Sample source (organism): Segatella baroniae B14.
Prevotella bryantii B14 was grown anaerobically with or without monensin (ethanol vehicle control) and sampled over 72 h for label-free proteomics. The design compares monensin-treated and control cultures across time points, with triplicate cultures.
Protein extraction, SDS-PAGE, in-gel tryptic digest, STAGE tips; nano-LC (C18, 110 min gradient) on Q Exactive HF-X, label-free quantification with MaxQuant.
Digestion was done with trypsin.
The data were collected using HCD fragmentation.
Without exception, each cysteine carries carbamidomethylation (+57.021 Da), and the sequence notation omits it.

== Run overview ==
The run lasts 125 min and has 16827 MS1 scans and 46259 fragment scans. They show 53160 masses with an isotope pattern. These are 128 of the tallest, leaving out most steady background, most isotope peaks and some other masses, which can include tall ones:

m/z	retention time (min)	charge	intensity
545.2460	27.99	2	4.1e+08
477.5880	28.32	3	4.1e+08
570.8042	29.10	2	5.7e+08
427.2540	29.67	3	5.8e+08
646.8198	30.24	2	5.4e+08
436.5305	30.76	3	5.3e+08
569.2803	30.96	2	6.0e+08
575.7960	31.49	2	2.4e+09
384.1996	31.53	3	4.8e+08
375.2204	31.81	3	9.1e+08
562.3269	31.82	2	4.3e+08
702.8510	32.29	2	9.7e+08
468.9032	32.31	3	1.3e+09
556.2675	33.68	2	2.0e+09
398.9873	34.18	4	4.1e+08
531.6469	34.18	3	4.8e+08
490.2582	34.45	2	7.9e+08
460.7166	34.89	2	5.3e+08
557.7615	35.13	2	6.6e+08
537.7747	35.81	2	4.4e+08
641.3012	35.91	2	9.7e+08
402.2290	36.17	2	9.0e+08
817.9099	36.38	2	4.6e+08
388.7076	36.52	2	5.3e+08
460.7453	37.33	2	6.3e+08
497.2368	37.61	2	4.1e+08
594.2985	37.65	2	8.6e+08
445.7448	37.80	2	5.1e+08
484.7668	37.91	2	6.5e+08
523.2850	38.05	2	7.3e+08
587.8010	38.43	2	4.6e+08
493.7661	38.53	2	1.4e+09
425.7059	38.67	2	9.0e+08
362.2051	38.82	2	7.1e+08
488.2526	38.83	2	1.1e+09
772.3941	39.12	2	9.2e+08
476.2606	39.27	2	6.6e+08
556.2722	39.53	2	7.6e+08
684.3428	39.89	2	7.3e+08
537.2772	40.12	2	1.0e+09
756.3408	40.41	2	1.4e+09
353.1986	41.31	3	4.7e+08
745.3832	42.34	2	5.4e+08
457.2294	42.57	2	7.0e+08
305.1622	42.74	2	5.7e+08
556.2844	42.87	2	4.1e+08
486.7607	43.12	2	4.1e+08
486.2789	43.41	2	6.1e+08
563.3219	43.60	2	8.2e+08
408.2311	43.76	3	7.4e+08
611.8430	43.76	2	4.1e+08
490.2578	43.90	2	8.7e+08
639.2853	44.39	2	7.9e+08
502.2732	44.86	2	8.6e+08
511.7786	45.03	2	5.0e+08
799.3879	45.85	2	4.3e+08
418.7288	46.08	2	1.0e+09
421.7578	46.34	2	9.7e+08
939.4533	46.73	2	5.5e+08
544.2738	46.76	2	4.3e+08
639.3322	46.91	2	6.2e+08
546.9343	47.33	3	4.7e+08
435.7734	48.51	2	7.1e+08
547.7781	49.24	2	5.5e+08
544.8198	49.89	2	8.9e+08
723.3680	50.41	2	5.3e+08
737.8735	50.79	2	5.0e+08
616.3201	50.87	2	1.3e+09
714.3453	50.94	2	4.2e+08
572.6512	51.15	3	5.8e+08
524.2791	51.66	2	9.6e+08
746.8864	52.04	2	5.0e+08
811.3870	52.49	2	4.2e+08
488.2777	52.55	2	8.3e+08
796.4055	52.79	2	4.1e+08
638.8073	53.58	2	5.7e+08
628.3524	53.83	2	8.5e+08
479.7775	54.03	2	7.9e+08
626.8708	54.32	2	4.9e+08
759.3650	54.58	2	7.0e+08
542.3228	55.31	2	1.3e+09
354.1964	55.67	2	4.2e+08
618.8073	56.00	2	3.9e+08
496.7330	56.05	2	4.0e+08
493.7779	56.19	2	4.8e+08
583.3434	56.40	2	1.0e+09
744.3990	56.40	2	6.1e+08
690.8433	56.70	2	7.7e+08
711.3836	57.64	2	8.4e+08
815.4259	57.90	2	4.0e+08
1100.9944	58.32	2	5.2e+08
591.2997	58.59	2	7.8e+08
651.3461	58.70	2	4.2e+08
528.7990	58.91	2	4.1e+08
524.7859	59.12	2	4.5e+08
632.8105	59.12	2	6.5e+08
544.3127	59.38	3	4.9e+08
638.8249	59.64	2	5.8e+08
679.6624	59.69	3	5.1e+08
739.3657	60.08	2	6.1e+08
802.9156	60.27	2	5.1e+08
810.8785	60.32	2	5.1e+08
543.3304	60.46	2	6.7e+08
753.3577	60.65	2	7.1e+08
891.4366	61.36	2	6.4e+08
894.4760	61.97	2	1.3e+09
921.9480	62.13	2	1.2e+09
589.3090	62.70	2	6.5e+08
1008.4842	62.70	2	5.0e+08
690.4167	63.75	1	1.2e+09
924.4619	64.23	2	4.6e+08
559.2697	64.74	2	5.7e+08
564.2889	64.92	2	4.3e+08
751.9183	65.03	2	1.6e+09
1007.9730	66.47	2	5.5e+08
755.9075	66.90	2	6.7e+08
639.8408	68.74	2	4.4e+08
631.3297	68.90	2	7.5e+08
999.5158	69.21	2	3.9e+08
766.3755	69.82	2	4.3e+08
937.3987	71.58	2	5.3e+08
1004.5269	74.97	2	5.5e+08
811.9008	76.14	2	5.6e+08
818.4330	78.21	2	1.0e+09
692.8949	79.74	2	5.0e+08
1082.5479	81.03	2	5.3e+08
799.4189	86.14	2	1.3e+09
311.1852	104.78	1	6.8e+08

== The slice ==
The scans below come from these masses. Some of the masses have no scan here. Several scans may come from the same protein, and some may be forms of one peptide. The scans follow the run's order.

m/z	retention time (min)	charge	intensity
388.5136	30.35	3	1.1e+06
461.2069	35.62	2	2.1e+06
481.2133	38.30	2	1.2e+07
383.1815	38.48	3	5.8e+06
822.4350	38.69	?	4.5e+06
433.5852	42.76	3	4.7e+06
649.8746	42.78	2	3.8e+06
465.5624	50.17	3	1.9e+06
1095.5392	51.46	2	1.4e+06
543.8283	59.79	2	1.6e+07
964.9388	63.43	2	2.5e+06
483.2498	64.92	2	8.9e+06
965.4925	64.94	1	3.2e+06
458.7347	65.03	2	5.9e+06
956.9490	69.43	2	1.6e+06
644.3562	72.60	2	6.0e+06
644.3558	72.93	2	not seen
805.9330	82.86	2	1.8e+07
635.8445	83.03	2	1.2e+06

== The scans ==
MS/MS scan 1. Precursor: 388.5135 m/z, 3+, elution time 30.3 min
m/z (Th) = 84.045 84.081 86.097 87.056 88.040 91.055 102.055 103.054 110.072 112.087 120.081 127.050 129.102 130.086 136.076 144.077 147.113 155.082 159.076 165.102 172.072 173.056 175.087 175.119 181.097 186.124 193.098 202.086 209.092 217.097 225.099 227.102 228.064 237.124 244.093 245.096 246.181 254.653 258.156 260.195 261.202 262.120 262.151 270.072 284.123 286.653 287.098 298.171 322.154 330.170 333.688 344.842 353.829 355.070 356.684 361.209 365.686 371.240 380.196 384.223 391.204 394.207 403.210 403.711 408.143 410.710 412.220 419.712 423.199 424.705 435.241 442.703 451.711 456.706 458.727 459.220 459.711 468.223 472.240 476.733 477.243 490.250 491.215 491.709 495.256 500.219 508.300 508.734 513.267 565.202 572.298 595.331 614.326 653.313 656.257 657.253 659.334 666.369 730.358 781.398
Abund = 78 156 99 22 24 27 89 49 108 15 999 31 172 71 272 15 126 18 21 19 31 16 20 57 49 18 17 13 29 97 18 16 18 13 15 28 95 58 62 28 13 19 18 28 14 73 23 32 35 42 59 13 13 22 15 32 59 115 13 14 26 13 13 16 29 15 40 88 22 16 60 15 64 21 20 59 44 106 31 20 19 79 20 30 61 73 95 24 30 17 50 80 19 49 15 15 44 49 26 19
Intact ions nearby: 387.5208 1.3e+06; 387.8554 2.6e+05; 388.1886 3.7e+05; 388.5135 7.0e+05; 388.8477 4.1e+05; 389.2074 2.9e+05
Peptide: FNGDASHIM[Oxidation]R (very high, 99%)
Explained peaks:
y1	175.12
y2	322.15
y3	435.24
y4	572.30
y4++	286.65
y5	659.33
y5++	330.17
y6	730.36
y6++	365.69
y7++	423.20
y8++	451.71
y9++	508.73
b2	262.12
y2-CH4SO	258.16
y3-CH4SO	371.24
y4-CH4SO	508.30
y4-CH4SO++	254.65
y5-CH4SO	595.33
y5-CH4SO++	298.17
y6-CH4SO	666.37
y6-CH4SO++	333.69
y6-H2O++	356.68
y7-CH4SO	781.40
y7-CH4SO++	391.20
y8-CH4SO++	419.71
y8-H2O++	442.70
y9-CH4SO++	476.73
y9-NH3++	500.22
b2-NH3	245.10
int(GDA)	244.09
int(NGD)	287.10
Imm-L/I	86.10
Imm-N	87.06
Imm-D	88.04
Imm-H	110.07
Imm-R-NH3	112.09
Imm-F	120.08
Probable second peptide in the scan: KGPETYEDVK, charge 3, m/z 389.20; its peaks: y1 147.11, b2 186.12, y2 246.18, y3 361.21, b4 412.22, y4 490.25, b5 513.27, y5 653.31

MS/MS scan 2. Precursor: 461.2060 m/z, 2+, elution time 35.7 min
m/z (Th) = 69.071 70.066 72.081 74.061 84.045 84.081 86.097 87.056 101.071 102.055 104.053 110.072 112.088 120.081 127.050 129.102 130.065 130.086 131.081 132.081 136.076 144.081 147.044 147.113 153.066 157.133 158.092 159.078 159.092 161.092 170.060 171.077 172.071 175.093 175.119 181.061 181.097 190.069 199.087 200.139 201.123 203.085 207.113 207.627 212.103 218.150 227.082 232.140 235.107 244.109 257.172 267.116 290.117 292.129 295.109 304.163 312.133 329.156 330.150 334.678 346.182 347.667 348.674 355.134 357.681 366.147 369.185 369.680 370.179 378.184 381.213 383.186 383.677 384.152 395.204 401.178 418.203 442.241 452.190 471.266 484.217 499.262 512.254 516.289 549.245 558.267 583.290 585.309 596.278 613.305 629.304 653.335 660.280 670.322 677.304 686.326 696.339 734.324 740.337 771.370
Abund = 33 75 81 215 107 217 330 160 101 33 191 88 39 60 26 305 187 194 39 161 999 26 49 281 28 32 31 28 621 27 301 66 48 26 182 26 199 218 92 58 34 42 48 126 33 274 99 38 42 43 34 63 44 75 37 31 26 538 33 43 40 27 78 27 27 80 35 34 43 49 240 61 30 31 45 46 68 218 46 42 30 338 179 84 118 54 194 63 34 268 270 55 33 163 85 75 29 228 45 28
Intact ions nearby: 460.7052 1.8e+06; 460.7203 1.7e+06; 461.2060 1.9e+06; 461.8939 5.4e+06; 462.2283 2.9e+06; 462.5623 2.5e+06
Peptide: WGQMNER with an M+1 precursor (high, 95%)
Explained peaks:
y1	175.12
y2	304.16
y3	418.20
y4	549.25
y5	677.30
y6	734.32
b2	244.11
y1-NH3	158.09
y3-NH3	401.18
y5-NH3	660.28
y5-H2O++	330.15
precursor-NH3++	452.19
Imm-E-H2O	84.05
Imm-N	87.06
Imm-Q	101.07
Imm-E	102.06
Imm-M	104.05
Imm-R-NH3	112.09
Imm-W	159.09

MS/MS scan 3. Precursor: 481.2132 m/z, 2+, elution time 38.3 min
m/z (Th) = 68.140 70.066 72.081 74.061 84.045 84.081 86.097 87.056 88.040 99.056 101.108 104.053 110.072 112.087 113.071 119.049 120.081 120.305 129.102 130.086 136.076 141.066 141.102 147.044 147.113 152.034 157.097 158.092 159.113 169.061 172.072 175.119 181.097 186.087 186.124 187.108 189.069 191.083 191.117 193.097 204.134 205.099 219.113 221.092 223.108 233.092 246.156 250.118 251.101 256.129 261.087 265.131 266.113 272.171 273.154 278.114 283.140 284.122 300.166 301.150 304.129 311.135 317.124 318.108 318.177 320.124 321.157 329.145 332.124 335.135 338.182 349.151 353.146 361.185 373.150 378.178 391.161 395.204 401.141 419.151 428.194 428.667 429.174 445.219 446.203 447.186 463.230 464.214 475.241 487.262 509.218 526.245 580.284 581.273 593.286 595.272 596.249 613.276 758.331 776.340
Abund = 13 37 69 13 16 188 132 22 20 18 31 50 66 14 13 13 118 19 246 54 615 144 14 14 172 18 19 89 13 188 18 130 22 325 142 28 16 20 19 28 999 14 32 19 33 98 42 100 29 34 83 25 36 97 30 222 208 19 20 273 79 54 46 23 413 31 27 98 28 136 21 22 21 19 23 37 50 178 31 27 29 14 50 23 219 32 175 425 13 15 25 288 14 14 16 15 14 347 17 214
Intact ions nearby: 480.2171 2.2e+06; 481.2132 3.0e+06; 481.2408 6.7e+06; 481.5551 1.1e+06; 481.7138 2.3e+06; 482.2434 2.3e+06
Peptide: ANYSMGYR (very high, 99%)
Explained peaks:
y1	175.12
y2	338.18
y3	395.20
y4	526.25
y5	613.28
y6	776.34
b2	186.09
b3	349.15
y3-NH3	378.18
y4-NH3	509.22
y5-NH3	596.25
y6-H2O	758.33
b2-NH3	169.06
b3-NH3	332.12
a2	158.09
a3	321.16
Imm-N	87.06
Imm-M	104.05
Imm-R-NH3	112.09
Imm-Y	136.08

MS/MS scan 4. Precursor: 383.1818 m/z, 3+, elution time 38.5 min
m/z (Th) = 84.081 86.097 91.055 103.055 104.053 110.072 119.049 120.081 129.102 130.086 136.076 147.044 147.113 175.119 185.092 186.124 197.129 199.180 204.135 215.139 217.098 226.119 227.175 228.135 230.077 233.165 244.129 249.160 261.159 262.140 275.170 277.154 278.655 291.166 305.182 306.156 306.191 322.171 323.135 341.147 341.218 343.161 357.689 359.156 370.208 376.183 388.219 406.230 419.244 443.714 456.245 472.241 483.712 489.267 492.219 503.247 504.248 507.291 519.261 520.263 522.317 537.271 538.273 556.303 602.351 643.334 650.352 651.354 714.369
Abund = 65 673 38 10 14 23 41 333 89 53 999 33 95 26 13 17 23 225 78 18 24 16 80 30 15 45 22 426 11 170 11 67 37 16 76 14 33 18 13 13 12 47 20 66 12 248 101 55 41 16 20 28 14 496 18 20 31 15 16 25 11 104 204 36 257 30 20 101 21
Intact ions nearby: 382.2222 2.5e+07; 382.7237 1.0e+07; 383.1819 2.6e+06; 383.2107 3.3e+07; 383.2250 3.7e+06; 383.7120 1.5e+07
Against scan 1, the neutral mass is about 16.00 Da lighter. Shared peaks include that scan's y1. Moved by the same mass, divided by the ion's charge: scan 1's y2 to 306.16, y3 to 419.24, y4 to 556.30, y4++ to 278.66, y5 to 643.33.
Peptide: FNGDASHIMR (very high, 99%)
Explained peaks:
y1	175.12
y2	306.16
y3	419.24
y4	556.30
y4++	278.66
y5	643.33
y5++	322.17
y6	714.37
y6++	357.69
y8++	443.71
y9-NH3++	492.22
Imm-L/I	86.10
Imm-M	104.05
Imm-H	110.07
Imm-F	120.08
Probable second peptide in the scan: LLMTTGK, charge 2, m/z 382.22; its peaks: y1 147.11, y2 204.14, b2 227.18, y3 305.18, y4 406.23, y5 537.27, y6 650.35

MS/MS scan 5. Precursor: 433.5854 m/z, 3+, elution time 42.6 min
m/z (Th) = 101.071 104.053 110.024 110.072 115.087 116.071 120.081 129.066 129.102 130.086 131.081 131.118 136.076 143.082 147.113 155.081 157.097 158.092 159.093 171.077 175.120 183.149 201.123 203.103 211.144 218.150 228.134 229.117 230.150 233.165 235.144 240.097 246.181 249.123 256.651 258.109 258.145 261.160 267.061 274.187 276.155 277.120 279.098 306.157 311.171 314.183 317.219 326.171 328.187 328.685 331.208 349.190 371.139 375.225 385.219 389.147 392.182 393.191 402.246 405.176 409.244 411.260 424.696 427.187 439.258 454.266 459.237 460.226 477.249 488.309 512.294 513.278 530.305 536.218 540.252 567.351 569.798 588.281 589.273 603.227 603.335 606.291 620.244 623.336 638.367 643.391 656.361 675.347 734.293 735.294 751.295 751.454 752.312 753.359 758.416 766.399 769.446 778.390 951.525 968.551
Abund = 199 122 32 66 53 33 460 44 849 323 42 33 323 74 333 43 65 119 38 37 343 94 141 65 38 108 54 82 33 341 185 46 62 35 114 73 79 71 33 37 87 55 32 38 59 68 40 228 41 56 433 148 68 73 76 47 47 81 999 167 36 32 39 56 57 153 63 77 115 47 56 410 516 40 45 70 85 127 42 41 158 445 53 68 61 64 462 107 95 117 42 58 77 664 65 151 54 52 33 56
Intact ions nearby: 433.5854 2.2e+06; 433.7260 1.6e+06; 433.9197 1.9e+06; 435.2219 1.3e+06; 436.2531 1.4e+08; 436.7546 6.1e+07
Peptide: TTKPIDIQAGVR (very high, 99%)
Explained peaks:
y1	175.12
y2	274.19
y3	331.21
y4	402.25
y5	530.31
y6	643.39
y7	758.42
b2	203.10
b6	656.36
b6++	328.69
b7	769.45
b9	968.55
b10++	513.28
y1-NH3	158.09
y3-NH3	314.18
b3-H2O++	157.10
b9-NH3	951.53
int(AGV)	228.13
int(PID)	326.17
int(PIDI)	439.26
int(KPID)	454.27
Imm-Q	101.07
Probable second peptide in the scan: IFEQMAK, charge 2, m/z 433.72; its peaks: y1 147.11, y2 218.15, b2 261.16, y3 349.19, y4 477.25, y5 606.29, y6 753.36

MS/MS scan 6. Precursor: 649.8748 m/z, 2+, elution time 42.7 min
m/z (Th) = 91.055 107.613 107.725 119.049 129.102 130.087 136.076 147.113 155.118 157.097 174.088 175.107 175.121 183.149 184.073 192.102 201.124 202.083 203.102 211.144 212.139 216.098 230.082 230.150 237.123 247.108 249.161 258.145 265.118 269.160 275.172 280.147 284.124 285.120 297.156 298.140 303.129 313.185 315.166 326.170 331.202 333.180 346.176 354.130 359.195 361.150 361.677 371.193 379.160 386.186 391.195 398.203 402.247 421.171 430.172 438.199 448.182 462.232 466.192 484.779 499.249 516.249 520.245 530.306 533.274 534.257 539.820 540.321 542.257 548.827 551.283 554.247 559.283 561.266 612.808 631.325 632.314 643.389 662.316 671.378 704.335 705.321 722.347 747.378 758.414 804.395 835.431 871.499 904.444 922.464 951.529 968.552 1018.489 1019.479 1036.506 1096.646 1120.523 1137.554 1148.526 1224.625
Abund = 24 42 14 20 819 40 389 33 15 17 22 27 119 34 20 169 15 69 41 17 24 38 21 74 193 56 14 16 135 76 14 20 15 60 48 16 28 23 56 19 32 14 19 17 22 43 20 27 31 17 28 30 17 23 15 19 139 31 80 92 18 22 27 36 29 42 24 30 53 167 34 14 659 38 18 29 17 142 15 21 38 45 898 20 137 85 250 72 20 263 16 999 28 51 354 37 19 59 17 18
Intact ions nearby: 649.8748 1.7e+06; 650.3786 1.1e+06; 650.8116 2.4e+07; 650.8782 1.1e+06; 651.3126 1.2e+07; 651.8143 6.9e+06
The same neutral mass as scan 5, in a different charge state and at about the same time. The peaks in common include that scan's b2, b9, y1, y4, y5, y6 and y7.
Peptide: TTKPIDIQAGVR (very high, 99%)
Explained peaks:
y1	175.12
y4	402.25
y5	530.31
y6	643.39
y7	758.41
y8	871.50
y10	1096.65
y10++	548.83
b2	203.10
b3	331.20
b9	968.55
b9++	484.78
y7-NH3++	371.19
y10-H2O++	539.82
y10-NH3++	540.32
b3-H2O	313.19
b9-NH3	951.53
a2	175.11
int(PID)	326.17
Probable second peptide in the scan: YTNSIYPASER, charge 2, m/z 650.81; its peaks: b2 265.12, b3 379.16, y3 391.20, y4 462.23, b4 466.19, y5 559.28, y6 722.35, y7 835.43, y8 922.46, y9 1036.51, y10 1137.55

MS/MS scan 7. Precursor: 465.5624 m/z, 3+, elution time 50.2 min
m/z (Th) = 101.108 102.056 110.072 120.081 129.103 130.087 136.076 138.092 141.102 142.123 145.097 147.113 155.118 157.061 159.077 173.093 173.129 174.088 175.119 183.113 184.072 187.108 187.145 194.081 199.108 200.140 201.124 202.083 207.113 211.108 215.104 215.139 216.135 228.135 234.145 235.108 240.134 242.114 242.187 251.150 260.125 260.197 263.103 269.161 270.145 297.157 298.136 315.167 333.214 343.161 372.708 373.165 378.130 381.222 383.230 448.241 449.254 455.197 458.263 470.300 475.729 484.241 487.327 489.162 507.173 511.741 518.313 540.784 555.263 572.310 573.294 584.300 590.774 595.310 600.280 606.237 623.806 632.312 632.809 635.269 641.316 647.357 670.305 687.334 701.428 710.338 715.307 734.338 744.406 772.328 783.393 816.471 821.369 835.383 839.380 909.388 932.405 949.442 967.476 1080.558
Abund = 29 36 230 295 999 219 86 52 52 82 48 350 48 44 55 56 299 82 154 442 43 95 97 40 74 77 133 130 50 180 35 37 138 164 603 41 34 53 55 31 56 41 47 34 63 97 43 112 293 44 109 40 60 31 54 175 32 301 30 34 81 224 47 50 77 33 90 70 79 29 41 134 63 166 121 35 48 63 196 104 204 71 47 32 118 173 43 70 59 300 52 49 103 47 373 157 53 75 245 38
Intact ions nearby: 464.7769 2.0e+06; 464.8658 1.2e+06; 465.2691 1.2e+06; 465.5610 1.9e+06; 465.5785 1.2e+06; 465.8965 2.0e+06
Peptide: ITASLHGDFYDR (very high, 99%)
Explained peaks:
y1	175.12
y4	600.28
y5	715.31
y6	772.33
y7	909.39
y7++	455.20
y8++	511.74
y10++	590.77
b2	215.14
a2	187.15
Imm-H	110.07
Imm-F	120.08
Imm-Y	136.08
Probable second peptide in the scan: LNSLKEDFDVSK, charge 3, m/z 465.58; its peaks: y1 147.11, b2 228.14, y2 234.15, b3 315.17, y3 333.21, y4 448.24, y5 595.31, y6 710.34, y7 839.38, y8 967.48, y9 1080.56

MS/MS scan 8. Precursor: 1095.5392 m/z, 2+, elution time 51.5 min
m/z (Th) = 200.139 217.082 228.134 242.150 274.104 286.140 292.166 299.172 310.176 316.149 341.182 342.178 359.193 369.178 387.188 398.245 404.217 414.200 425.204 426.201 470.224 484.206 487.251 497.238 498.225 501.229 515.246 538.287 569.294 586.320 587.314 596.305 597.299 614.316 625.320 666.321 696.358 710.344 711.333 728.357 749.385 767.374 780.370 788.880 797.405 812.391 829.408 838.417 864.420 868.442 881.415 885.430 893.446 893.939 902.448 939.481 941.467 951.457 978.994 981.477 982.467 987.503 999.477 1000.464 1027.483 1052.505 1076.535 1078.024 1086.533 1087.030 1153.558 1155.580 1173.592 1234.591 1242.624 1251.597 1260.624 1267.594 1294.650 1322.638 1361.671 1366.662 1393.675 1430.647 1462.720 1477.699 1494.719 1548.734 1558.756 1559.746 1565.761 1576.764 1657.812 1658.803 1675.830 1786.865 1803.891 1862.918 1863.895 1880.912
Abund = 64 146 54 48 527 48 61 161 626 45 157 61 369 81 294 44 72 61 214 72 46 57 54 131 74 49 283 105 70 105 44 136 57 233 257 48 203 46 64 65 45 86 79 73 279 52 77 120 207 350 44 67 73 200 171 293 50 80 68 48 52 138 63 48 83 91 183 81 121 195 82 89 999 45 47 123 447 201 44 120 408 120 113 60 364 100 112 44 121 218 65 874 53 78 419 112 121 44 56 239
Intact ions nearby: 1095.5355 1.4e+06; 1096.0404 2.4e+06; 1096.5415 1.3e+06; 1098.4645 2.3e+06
Peptide: TDGIQVNTTSPHAATASLDYK (very high, 99%)
Explained peaks:
y2	310.18
y3	425.20
y4	538.29
y5	625.32
y6	696.36
y7	797.41
y8	868.44
y9	939.48
y10	1076.54
y11	1173.59
y12	1260.62
y13	1361.67
y14	1462.72
y15	1576.76
y15++	788.88
y16	1675.83
y16++	838.42
y17	1803.89
y17++	902.45
y19++	987.50
b2	217.08
b3	274.10
b4	387.19
b5	515.25
b6	614.32
b7	728.36
b8	829.41
b12	1251.60
b13	1322.64
b14	1393.68
b15	1494.72
b16	1565.76
b19	1880.91
y2-H2O	292.17
y11-H2O	1155.58
y12-H2O	1242.62
y15-H2O	1558.76
y15-NH3	1559.75
y16-H2O	1657.81
y16-NH3	1658.80
y17-NH3	1786.87
y17-H2O++	893.45
y17-NH3++	893.94
y19-NH3++	978.99
b4-H2O	369.18
b5-H2O	497.24
b5-NH3	498.23
b6-H2O	596.31
b7-H2O	710.34
b7-NH3	711.33
b10-H2O	999.48
b10-NH3	1000.46
b15-NH3	1477.70
b16-NH3	1548.73
a4	359.19
a5	487.25
a6	586.32
precursor-H2O++	1086.53
precursor-NH3++	1087.03
int(QV-CO)	200.14
int(QV)	228.13
int(IQ)	242.15
int(DGI)	286.14
int(GIQ)	299.17
int(SLD)	316.15
int(QVN)	342.18
int(DGIQ)	414.20

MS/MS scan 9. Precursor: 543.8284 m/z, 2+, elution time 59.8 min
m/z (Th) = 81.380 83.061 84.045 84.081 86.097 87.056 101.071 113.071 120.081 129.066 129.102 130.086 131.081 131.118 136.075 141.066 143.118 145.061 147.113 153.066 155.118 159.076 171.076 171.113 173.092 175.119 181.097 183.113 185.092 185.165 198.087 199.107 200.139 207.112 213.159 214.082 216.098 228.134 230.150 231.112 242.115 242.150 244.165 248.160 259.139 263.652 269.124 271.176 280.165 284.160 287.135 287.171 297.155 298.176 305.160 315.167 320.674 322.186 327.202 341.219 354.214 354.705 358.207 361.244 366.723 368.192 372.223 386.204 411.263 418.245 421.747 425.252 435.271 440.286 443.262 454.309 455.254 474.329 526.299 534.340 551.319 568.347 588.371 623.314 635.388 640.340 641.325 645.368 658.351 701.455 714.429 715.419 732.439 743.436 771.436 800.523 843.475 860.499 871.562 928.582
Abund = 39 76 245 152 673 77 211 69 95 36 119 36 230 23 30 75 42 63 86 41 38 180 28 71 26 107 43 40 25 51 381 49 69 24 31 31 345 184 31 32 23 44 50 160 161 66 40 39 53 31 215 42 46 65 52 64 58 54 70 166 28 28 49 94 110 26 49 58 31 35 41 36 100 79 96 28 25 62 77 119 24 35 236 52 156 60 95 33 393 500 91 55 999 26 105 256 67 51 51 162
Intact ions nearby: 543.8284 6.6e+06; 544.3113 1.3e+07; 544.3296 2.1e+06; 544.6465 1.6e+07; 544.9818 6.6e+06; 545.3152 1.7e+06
Peptide: ASGAVINLITK (very high, 99%)
Explained peaks:
y1	147.11
y2	248.16
y3	361.24
y4	474.33
y5	588.37
y6	701.46
y7	800.52
y8	871.56
y9	928.58
b2	159.08
b3	216.10
b4	287.14
b5	386.20
y1-H2O	129.10
y1-NH3	130.09
y2-H2O	230.15
b2-H2O	141.07
b3-H2O	198.09
b4-H2O	269.12
b5-H2O	368.19
a2	131.08
a4	259.14
a5	358.21
int(GAV)	228.13
int(SGAV)	315.17
int(VIN)	327.20
int(INL)	341.22
int(VINL)	440.29
Imm-K-NH3	84.08
Imm-L/I	86.10
Imm-N	87.06
Probable second peptide in the scan: KAATATNLQPTVLFR, charge 3, m/z 544.31; its peaks: y1 175.12, b2 200.14, b3 271.18, y2 322.19, b4 372.22, y3 435.27, b5 443.26, y4 534.34, y5 635.39, b7 658.35, y6 732.44, b8 771.44, y7 860.50

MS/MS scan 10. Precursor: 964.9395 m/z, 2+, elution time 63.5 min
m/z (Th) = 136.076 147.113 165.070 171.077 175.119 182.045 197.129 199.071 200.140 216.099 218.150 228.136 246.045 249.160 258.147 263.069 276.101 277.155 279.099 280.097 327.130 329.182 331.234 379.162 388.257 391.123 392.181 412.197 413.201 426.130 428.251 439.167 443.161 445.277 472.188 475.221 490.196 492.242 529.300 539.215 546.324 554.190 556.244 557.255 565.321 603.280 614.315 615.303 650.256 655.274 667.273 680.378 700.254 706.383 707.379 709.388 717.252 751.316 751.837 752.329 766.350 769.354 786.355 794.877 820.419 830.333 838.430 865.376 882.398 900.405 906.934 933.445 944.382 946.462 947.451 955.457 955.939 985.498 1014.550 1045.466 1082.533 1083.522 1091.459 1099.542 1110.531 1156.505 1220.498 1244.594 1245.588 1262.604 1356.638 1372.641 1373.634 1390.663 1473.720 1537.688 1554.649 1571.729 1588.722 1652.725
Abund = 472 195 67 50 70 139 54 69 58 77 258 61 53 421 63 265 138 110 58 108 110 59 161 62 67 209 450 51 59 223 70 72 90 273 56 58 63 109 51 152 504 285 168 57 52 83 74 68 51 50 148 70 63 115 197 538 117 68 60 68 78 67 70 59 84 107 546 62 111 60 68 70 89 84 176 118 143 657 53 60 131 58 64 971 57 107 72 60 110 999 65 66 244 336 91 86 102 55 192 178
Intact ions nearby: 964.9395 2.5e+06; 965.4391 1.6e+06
Peptide: IYDM[Oxidation]QYNFEYTNLAK (very high, 99%)
Explained peaks:
y1	147.11
y2	218.15
y3	331.23
y4	445.28
y5	546.32
y6	709.39
y7	838.43
y8	985.50
y9	1099.54
y10	1262.60
y11	1390.66
y12	1537.69
y12++	769.35
y13	1652.73
b2	277.16
b3	392.18
b4	539.22
b5	667.27
b6	830.33
b7	944.38
b8	1091.46
b9	1220.50
y2-H2O	200.14
y4-NH3	428.25
y5-NH3	529.30
y7-H2O	820.42
y10-H2O	1244.59
y10-NH3	1245.59
y11-H2O	1372.64
y11-NH3	1373.63
y13-CH4SO	1588.72
b4-CH4SO	475.22
b5-CH4SO	603.28
a2	249.16
precursor-H2O++	955.94
int(TN)	216.10
int(NL)	228.14
int(DM[Oxidation])	263.07
int(M[Oxidation]Q)	276.10
int(YD)	279.10
int(TNL)	329.18
int(YTN)	379.16
int(YDM[Oxidation])	426.13
int(M[Oxidation]QY)	439.17
int(YTNL)	492.24
int(YDM[Oxidation]Q)	554.19
Imm-Y	136.08

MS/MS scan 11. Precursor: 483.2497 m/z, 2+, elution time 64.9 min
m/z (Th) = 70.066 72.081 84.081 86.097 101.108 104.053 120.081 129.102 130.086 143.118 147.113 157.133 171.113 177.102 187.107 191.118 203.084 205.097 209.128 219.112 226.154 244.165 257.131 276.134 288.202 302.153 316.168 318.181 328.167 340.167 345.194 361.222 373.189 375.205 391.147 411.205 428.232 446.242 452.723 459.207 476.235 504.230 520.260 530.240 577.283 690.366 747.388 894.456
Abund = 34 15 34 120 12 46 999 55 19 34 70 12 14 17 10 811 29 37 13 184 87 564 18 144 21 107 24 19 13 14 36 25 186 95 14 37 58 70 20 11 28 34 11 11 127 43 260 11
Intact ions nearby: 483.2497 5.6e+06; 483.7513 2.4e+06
Peptide: AFGLMAMPK (very high, 99%)
Explained peaks:
y1	147.11
y2	244.17
y3	375.21
y4	446.24
y5	577.28
y6	690.37
y7	747.39
y8	894.46
b2	219.11
b3	276.13
b5	520.26
y1-H2O	129.10
y1-NH3	130.09
y2-H2O	226.15
y4-H2O	428.23
a2	191.12
int(GL-CO)	143.12
int(GL)	171.11
int(FG-CO)	177.10
int(MA)	203.08
int(FG)	205.10
int(GLM)	302.15
int(LMA)	316.17
int(FGL)	318.18
int(GLMA)	373.19
Imm-P	70.07
Imm-K-NH3	84.08
Imm-L/I	86.10
Imm-K	101.11
Imm-M	104.05
Imm-F	120.08

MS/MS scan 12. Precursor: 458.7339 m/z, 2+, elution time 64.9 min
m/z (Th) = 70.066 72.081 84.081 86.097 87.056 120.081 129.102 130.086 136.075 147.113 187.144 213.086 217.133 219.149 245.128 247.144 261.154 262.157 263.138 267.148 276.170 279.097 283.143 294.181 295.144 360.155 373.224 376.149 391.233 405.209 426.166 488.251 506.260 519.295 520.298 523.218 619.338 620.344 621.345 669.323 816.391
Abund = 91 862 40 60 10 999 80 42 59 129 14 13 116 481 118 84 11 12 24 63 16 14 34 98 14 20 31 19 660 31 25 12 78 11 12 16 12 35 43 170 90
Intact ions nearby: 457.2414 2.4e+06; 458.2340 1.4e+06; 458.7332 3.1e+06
Peptide: VFYDPFK with an M+1 precursor (very high, 99%)
Explained peaks:
y1	147.11
y2	294.18
y3	391.23
y4	506.26
y5	669.32
y6	816.39
b2	247.14
y1-H2O	129.10
y1-NH3	130.09
y2-H2O	276.17
y3-H2O	373.22
y4-H2O	488.25
a2	219.15
int(DP)	213.09
int(PF-CO)	217.13
int(PF)	245.13
int(YD)	279.10
int(DPF)	360.16
int(YDP)	376.15
int(FYD)	426.17
int(FYDP)	523.22
Imm-P	70.07
Imm-V	72.08
Imm-K-NH3	84.08
Imm-F	120.08
Imm-Y	136.08

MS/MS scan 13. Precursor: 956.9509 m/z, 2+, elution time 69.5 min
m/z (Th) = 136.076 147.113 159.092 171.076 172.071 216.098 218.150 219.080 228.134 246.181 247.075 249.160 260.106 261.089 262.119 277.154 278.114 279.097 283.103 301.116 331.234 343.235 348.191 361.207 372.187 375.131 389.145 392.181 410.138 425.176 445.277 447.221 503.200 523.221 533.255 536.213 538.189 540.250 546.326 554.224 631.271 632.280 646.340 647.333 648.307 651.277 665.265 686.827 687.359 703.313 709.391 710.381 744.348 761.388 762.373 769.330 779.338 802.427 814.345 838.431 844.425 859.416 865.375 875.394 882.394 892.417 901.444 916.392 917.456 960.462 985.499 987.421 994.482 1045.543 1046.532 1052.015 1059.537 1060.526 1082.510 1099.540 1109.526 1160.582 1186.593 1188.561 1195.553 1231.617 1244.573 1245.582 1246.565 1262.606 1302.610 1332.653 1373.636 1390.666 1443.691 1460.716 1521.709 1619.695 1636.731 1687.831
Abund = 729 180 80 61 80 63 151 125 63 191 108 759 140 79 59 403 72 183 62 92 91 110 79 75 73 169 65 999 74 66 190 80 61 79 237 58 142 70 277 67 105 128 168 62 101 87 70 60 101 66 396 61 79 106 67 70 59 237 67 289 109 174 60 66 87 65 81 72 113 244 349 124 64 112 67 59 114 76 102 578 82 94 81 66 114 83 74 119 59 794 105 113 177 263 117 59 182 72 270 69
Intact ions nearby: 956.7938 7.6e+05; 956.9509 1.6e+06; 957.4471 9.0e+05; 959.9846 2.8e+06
Relative to scan 10, this peptide measures about 15.98 Da lighter. Shared peaks include scan 10's y4, y5, y6, y7, y8, y9, y10 and y11. Shifted by that mass: scan 10's b6 to 814.35, y12 to 1521.71, y13 to 1636.73.
Peptide: IYDMQYNFEYTNLAK (high, 90%)
Explained peaks:
y1	147.11
y2	218.15
y3	331.23
y4	445.28
y5	546.33
y6	709.39
y7	838.43
y8	985.50
y9	1099.54
y10	1262.61
y11	1390.67
y12	1521.71
y13	1636.73
b2	277.15
b3	392.18
b4	523.22
b5	651.28
b6	814.35
y9-NH3	1082.51
y10-NH3	1245.58
y11-NH3	1373.64
y11-H2O++	686.83
y13-NH3	1619.70
a2	249.16
int(TN)	216.10
int(DM-CO)	219.08
int(NL)	228.13
int(DM)	247.08
int(MQ)	260.11
int(NF)	262.12
int(YN)	278.11
int(YD)	279.10
int(DMQ)	375.13
int(YDM)	410.14
int(YNFE)	554.22
Imm-Y	136.08

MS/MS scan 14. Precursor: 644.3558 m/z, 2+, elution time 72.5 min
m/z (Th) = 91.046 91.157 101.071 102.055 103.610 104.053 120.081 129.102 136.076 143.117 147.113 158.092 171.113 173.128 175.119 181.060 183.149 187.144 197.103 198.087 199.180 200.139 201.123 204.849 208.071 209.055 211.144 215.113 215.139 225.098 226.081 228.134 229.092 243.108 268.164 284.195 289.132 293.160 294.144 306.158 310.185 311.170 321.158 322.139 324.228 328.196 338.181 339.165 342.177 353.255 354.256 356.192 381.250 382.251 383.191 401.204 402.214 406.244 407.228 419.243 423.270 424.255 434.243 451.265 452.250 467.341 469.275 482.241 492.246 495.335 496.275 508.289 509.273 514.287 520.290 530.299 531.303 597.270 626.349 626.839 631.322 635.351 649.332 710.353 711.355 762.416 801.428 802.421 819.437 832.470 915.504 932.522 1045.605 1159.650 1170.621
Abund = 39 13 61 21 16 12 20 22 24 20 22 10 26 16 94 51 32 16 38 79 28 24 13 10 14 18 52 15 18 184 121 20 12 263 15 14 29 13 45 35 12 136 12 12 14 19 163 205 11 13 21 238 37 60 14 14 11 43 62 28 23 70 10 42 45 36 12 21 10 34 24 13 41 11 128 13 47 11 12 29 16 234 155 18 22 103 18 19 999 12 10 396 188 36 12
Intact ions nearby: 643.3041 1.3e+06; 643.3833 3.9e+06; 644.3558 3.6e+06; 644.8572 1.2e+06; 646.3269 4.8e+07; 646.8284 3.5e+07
Peptide: QNLIGLETIMR (very high, 99%)
Explained peaks:
y1	175.12
y2	306.16
y3	419.24
y4	520.29
y5	649.33
y6	762.42
y7	819.44
y8	932.52
y9	1045.61
y10	1159.65
b2	243.11
b3	356.19
b4	469.28
y1-NH3	158.09
y2-NH3	289.13
y3-NH3	402.21
y5-H2O	631.32
y7-H2O	801.43
b2-H2O	225.10
b2-NH3	226.08
b3-H2O	338.18
b3-NH3	339.17
b4-H2O	451.27
b4-NH3	452.25
b5-H2O	508.29
b5-NH3	509.27
a1	101.07
a2	215.11
a3	328.20
precursor-H2O++	635.35
int(IG-CO)	143.12
int(IG)	171.11
int(TI-CO)	187.14
int(NL-CO)	200.14
int(TI)	215.14
int(NL)	228.13
int(LIG)	284.20
int(GLET)	401.20
Imm-E	102.06
Imm-M	104.05

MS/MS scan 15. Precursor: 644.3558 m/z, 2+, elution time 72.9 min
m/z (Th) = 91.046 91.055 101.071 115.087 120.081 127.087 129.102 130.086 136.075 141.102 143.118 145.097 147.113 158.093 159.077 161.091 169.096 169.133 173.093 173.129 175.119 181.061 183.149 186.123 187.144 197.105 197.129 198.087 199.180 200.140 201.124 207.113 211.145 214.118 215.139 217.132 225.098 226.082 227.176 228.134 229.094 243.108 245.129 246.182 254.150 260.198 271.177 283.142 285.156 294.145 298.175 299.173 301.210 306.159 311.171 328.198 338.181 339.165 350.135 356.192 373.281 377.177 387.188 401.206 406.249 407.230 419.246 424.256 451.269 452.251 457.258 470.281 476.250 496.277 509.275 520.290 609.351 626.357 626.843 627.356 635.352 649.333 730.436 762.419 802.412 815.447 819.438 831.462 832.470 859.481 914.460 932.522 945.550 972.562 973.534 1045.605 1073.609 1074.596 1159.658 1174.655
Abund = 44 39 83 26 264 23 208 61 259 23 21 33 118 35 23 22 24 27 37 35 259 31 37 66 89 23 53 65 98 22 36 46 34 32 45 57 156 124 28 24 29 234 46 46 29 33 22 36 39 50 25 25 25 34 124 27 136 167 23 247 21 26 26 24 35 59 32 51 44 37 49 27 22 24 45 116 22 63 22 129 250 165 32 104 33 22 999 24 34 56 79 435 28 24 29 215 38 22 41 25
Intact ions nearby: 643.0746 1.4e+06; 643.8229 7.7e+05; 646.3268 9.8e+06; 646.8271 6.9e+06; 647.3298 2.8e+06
The same precursor as scan 14 and at about the same time. The peaks in common include scan 14's y3, y4, y5, y6, y7, y8, y9 and y10.
Peptide: QNLIGLETIMR (very high, 99%)
Explained peaks:
y1	175.12
y2	306.16
y3	419.25
y4	520.29
y5	649.33
y6	762.42
y7	819.44
y8	932.52
y9	1045.61
y10	1159.66
b2	243.11
b3	356.19
y1-NH3	158.09
y7-NH3	802.41
b2-H2O	225.10
b2-NH3	226.08
b3-H2O	338.18
b3-NH3	339.17
b4-H2O	451.27
b4-NH3	452.25
b5-NH3	509.28
a1	101.07
a3	328.20
precursor-H2O++	635.35
int(TI-CO)	187.14
int(TI-H2O)	197.13
int(LI-CO)	199.18
int(NL-CO)	200.14
int(TI)	215.14
int(LI)	227.18
int(NL)	228.13

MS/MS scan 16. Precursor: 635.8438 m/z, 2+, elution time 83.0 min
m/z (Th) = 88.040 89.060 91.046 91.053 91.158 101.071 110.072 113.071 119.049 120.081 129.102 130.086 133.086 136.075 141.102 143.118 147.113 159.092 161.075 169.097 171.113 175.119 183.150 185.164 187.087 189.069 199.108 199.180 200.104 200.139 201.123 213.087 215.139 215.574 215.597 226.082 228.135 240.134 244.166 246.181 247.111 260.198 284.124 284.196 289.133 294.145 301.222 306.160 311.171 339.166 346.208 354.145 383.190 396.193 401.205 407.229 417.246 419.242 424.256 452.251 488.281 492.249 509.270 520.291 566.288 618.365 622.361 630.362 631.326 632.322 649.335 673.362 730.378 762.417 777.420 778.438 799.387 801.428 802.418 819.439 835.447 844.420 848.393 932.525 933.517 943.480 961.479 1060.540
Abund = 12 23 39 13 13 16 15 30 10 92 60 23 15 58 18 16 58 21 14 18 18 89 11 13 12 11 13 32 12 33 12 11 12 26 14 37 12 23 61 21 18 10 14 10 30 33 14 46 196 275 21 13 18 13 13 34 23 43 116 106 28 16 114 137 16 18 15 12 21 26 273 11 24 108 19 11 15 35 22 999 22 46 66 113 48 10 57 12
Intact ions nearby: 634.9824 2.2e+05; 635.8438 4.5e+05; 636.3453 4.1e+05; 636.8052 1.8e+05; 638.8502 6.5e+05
Compared with scan 14, this peptide measures about 17.02 Da lighter. The peaks in common include that scan's y1, y2, y3, y4, y5, y6, y7 and y8. Shifted by that mass: scan 14's b2 to 226.08, b3 to 339.17, b4 to 452.25.
Peptide: [Gln->pyro-Glu]-QNLIGLETIMR (very high, 99%)
Explained peaks:
y1	175.12
y2	306.16
y3	419.24
y4	520.29
y5	649.34
y6	762.42
y7	819.44
y8	932.53
b2	226.08
b3	339.17
b4	452.25
b5	509.27
b6	622.36
y2-NH3	289.13
y5-H2O	631.33
y7-H2O	801.43
y7-NH3	802.42
b5-NH3	492.25
a3	311.17
a4	424.26
int(IG-CO)	143.12
int(IG)	171.11
int(NL-CO)	200.14
int(TI)	215.14
int(NL)	228.14
int(LIG)	284.20
int(GLET)	401.21
Imm-Q	101.07

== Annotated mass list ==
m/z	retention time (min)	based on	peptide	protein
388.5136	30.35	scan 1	FNGDASHIM[Oxidation]R	Putative TonB-dependent outer membrane receptor protein (D8E003)
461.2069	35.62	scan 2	WGQMNER with an M+1 precursor	Putative TonB-dependent outer membrane receptor protein (D8E003)
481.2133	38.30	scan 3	ANYSMGYR	Putative TonB-dependent outer membrane receptor protein (D8E003)
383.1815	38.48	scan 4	FNGDASHIMR	Putative TonB-dependent outer membrane receptor protein (D8E003)
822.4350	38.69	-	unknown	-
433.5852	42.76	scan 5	TTKPIDIQAGVR	Putative TonB-dependent outer membrane receptor protein (D8E003)
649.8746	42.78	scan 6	TTKPIDIQAGVR	Putative TonB-dependent outer membrane receptor protein (D8E003)
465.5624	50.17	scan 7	ITASLHGDFYDR	Putative TonB-dependent outer membrane receptor protein (D8E003)
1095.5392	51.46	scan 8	TDGIQVNTTSPHAATASLDYK	Putative TonB-dependent outer membrane receptor protein (D8E003)
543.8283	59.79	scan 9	ASGAVINLITK	Putative TonB-dependent outer membrane receptor protein (D8E003)
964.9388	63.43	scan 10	IYDM[Oxidation]QYNFEYTNLAK	Putative TonB-dependent outer membrane receptor protein (D8E003)
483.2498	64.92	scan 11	AFGLMAMPK	Putative TonB-dependent outer membrane receptor protein (D8E003)
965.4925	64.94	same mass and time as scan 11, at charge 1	AFGLMAMPK	Putative TonB-dependent outer membrane receptor protein (D8E003)
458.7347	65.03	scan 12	VFYDPFK with an M+1 precursor	Putative TonB-dependent outer membrane receptor protein (D8E003)
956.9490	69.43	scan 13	IYDMQYNFEYTNLAK	Putative TonB-dependent outer membrane receptor protein (D8E003)
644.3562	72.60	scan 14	QNLIGLETIMR	Putative TonB-dependent outer membrane receptor protein (D8E003)
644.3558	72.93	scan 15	QNLIGLETIMR	Putative TonB-dependent outer membrane receptor protein (D8E003)
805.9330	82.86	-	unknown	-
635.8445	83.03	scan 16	[Gln->pyro-Glu]-QNLIGLETIMR	Putative TonB-dependent outer membrane receptor protein (D8E003)

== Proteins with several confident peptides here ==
- Scans 1, 2, 3, 4, 5, 6, 7, 8, 9, 10, 11, 12, 13, 14, 15 and 16: 11 peptides of Putative TonB-dependent outer membrane receptor protein (PBR_1092, D8E003, Segatella baroniae). These scans cover residues 223-233, 235-253, 352-358, 404-415, 466-475, 509-517, 532-539, 604-629 and 650-670 of its 784 residues.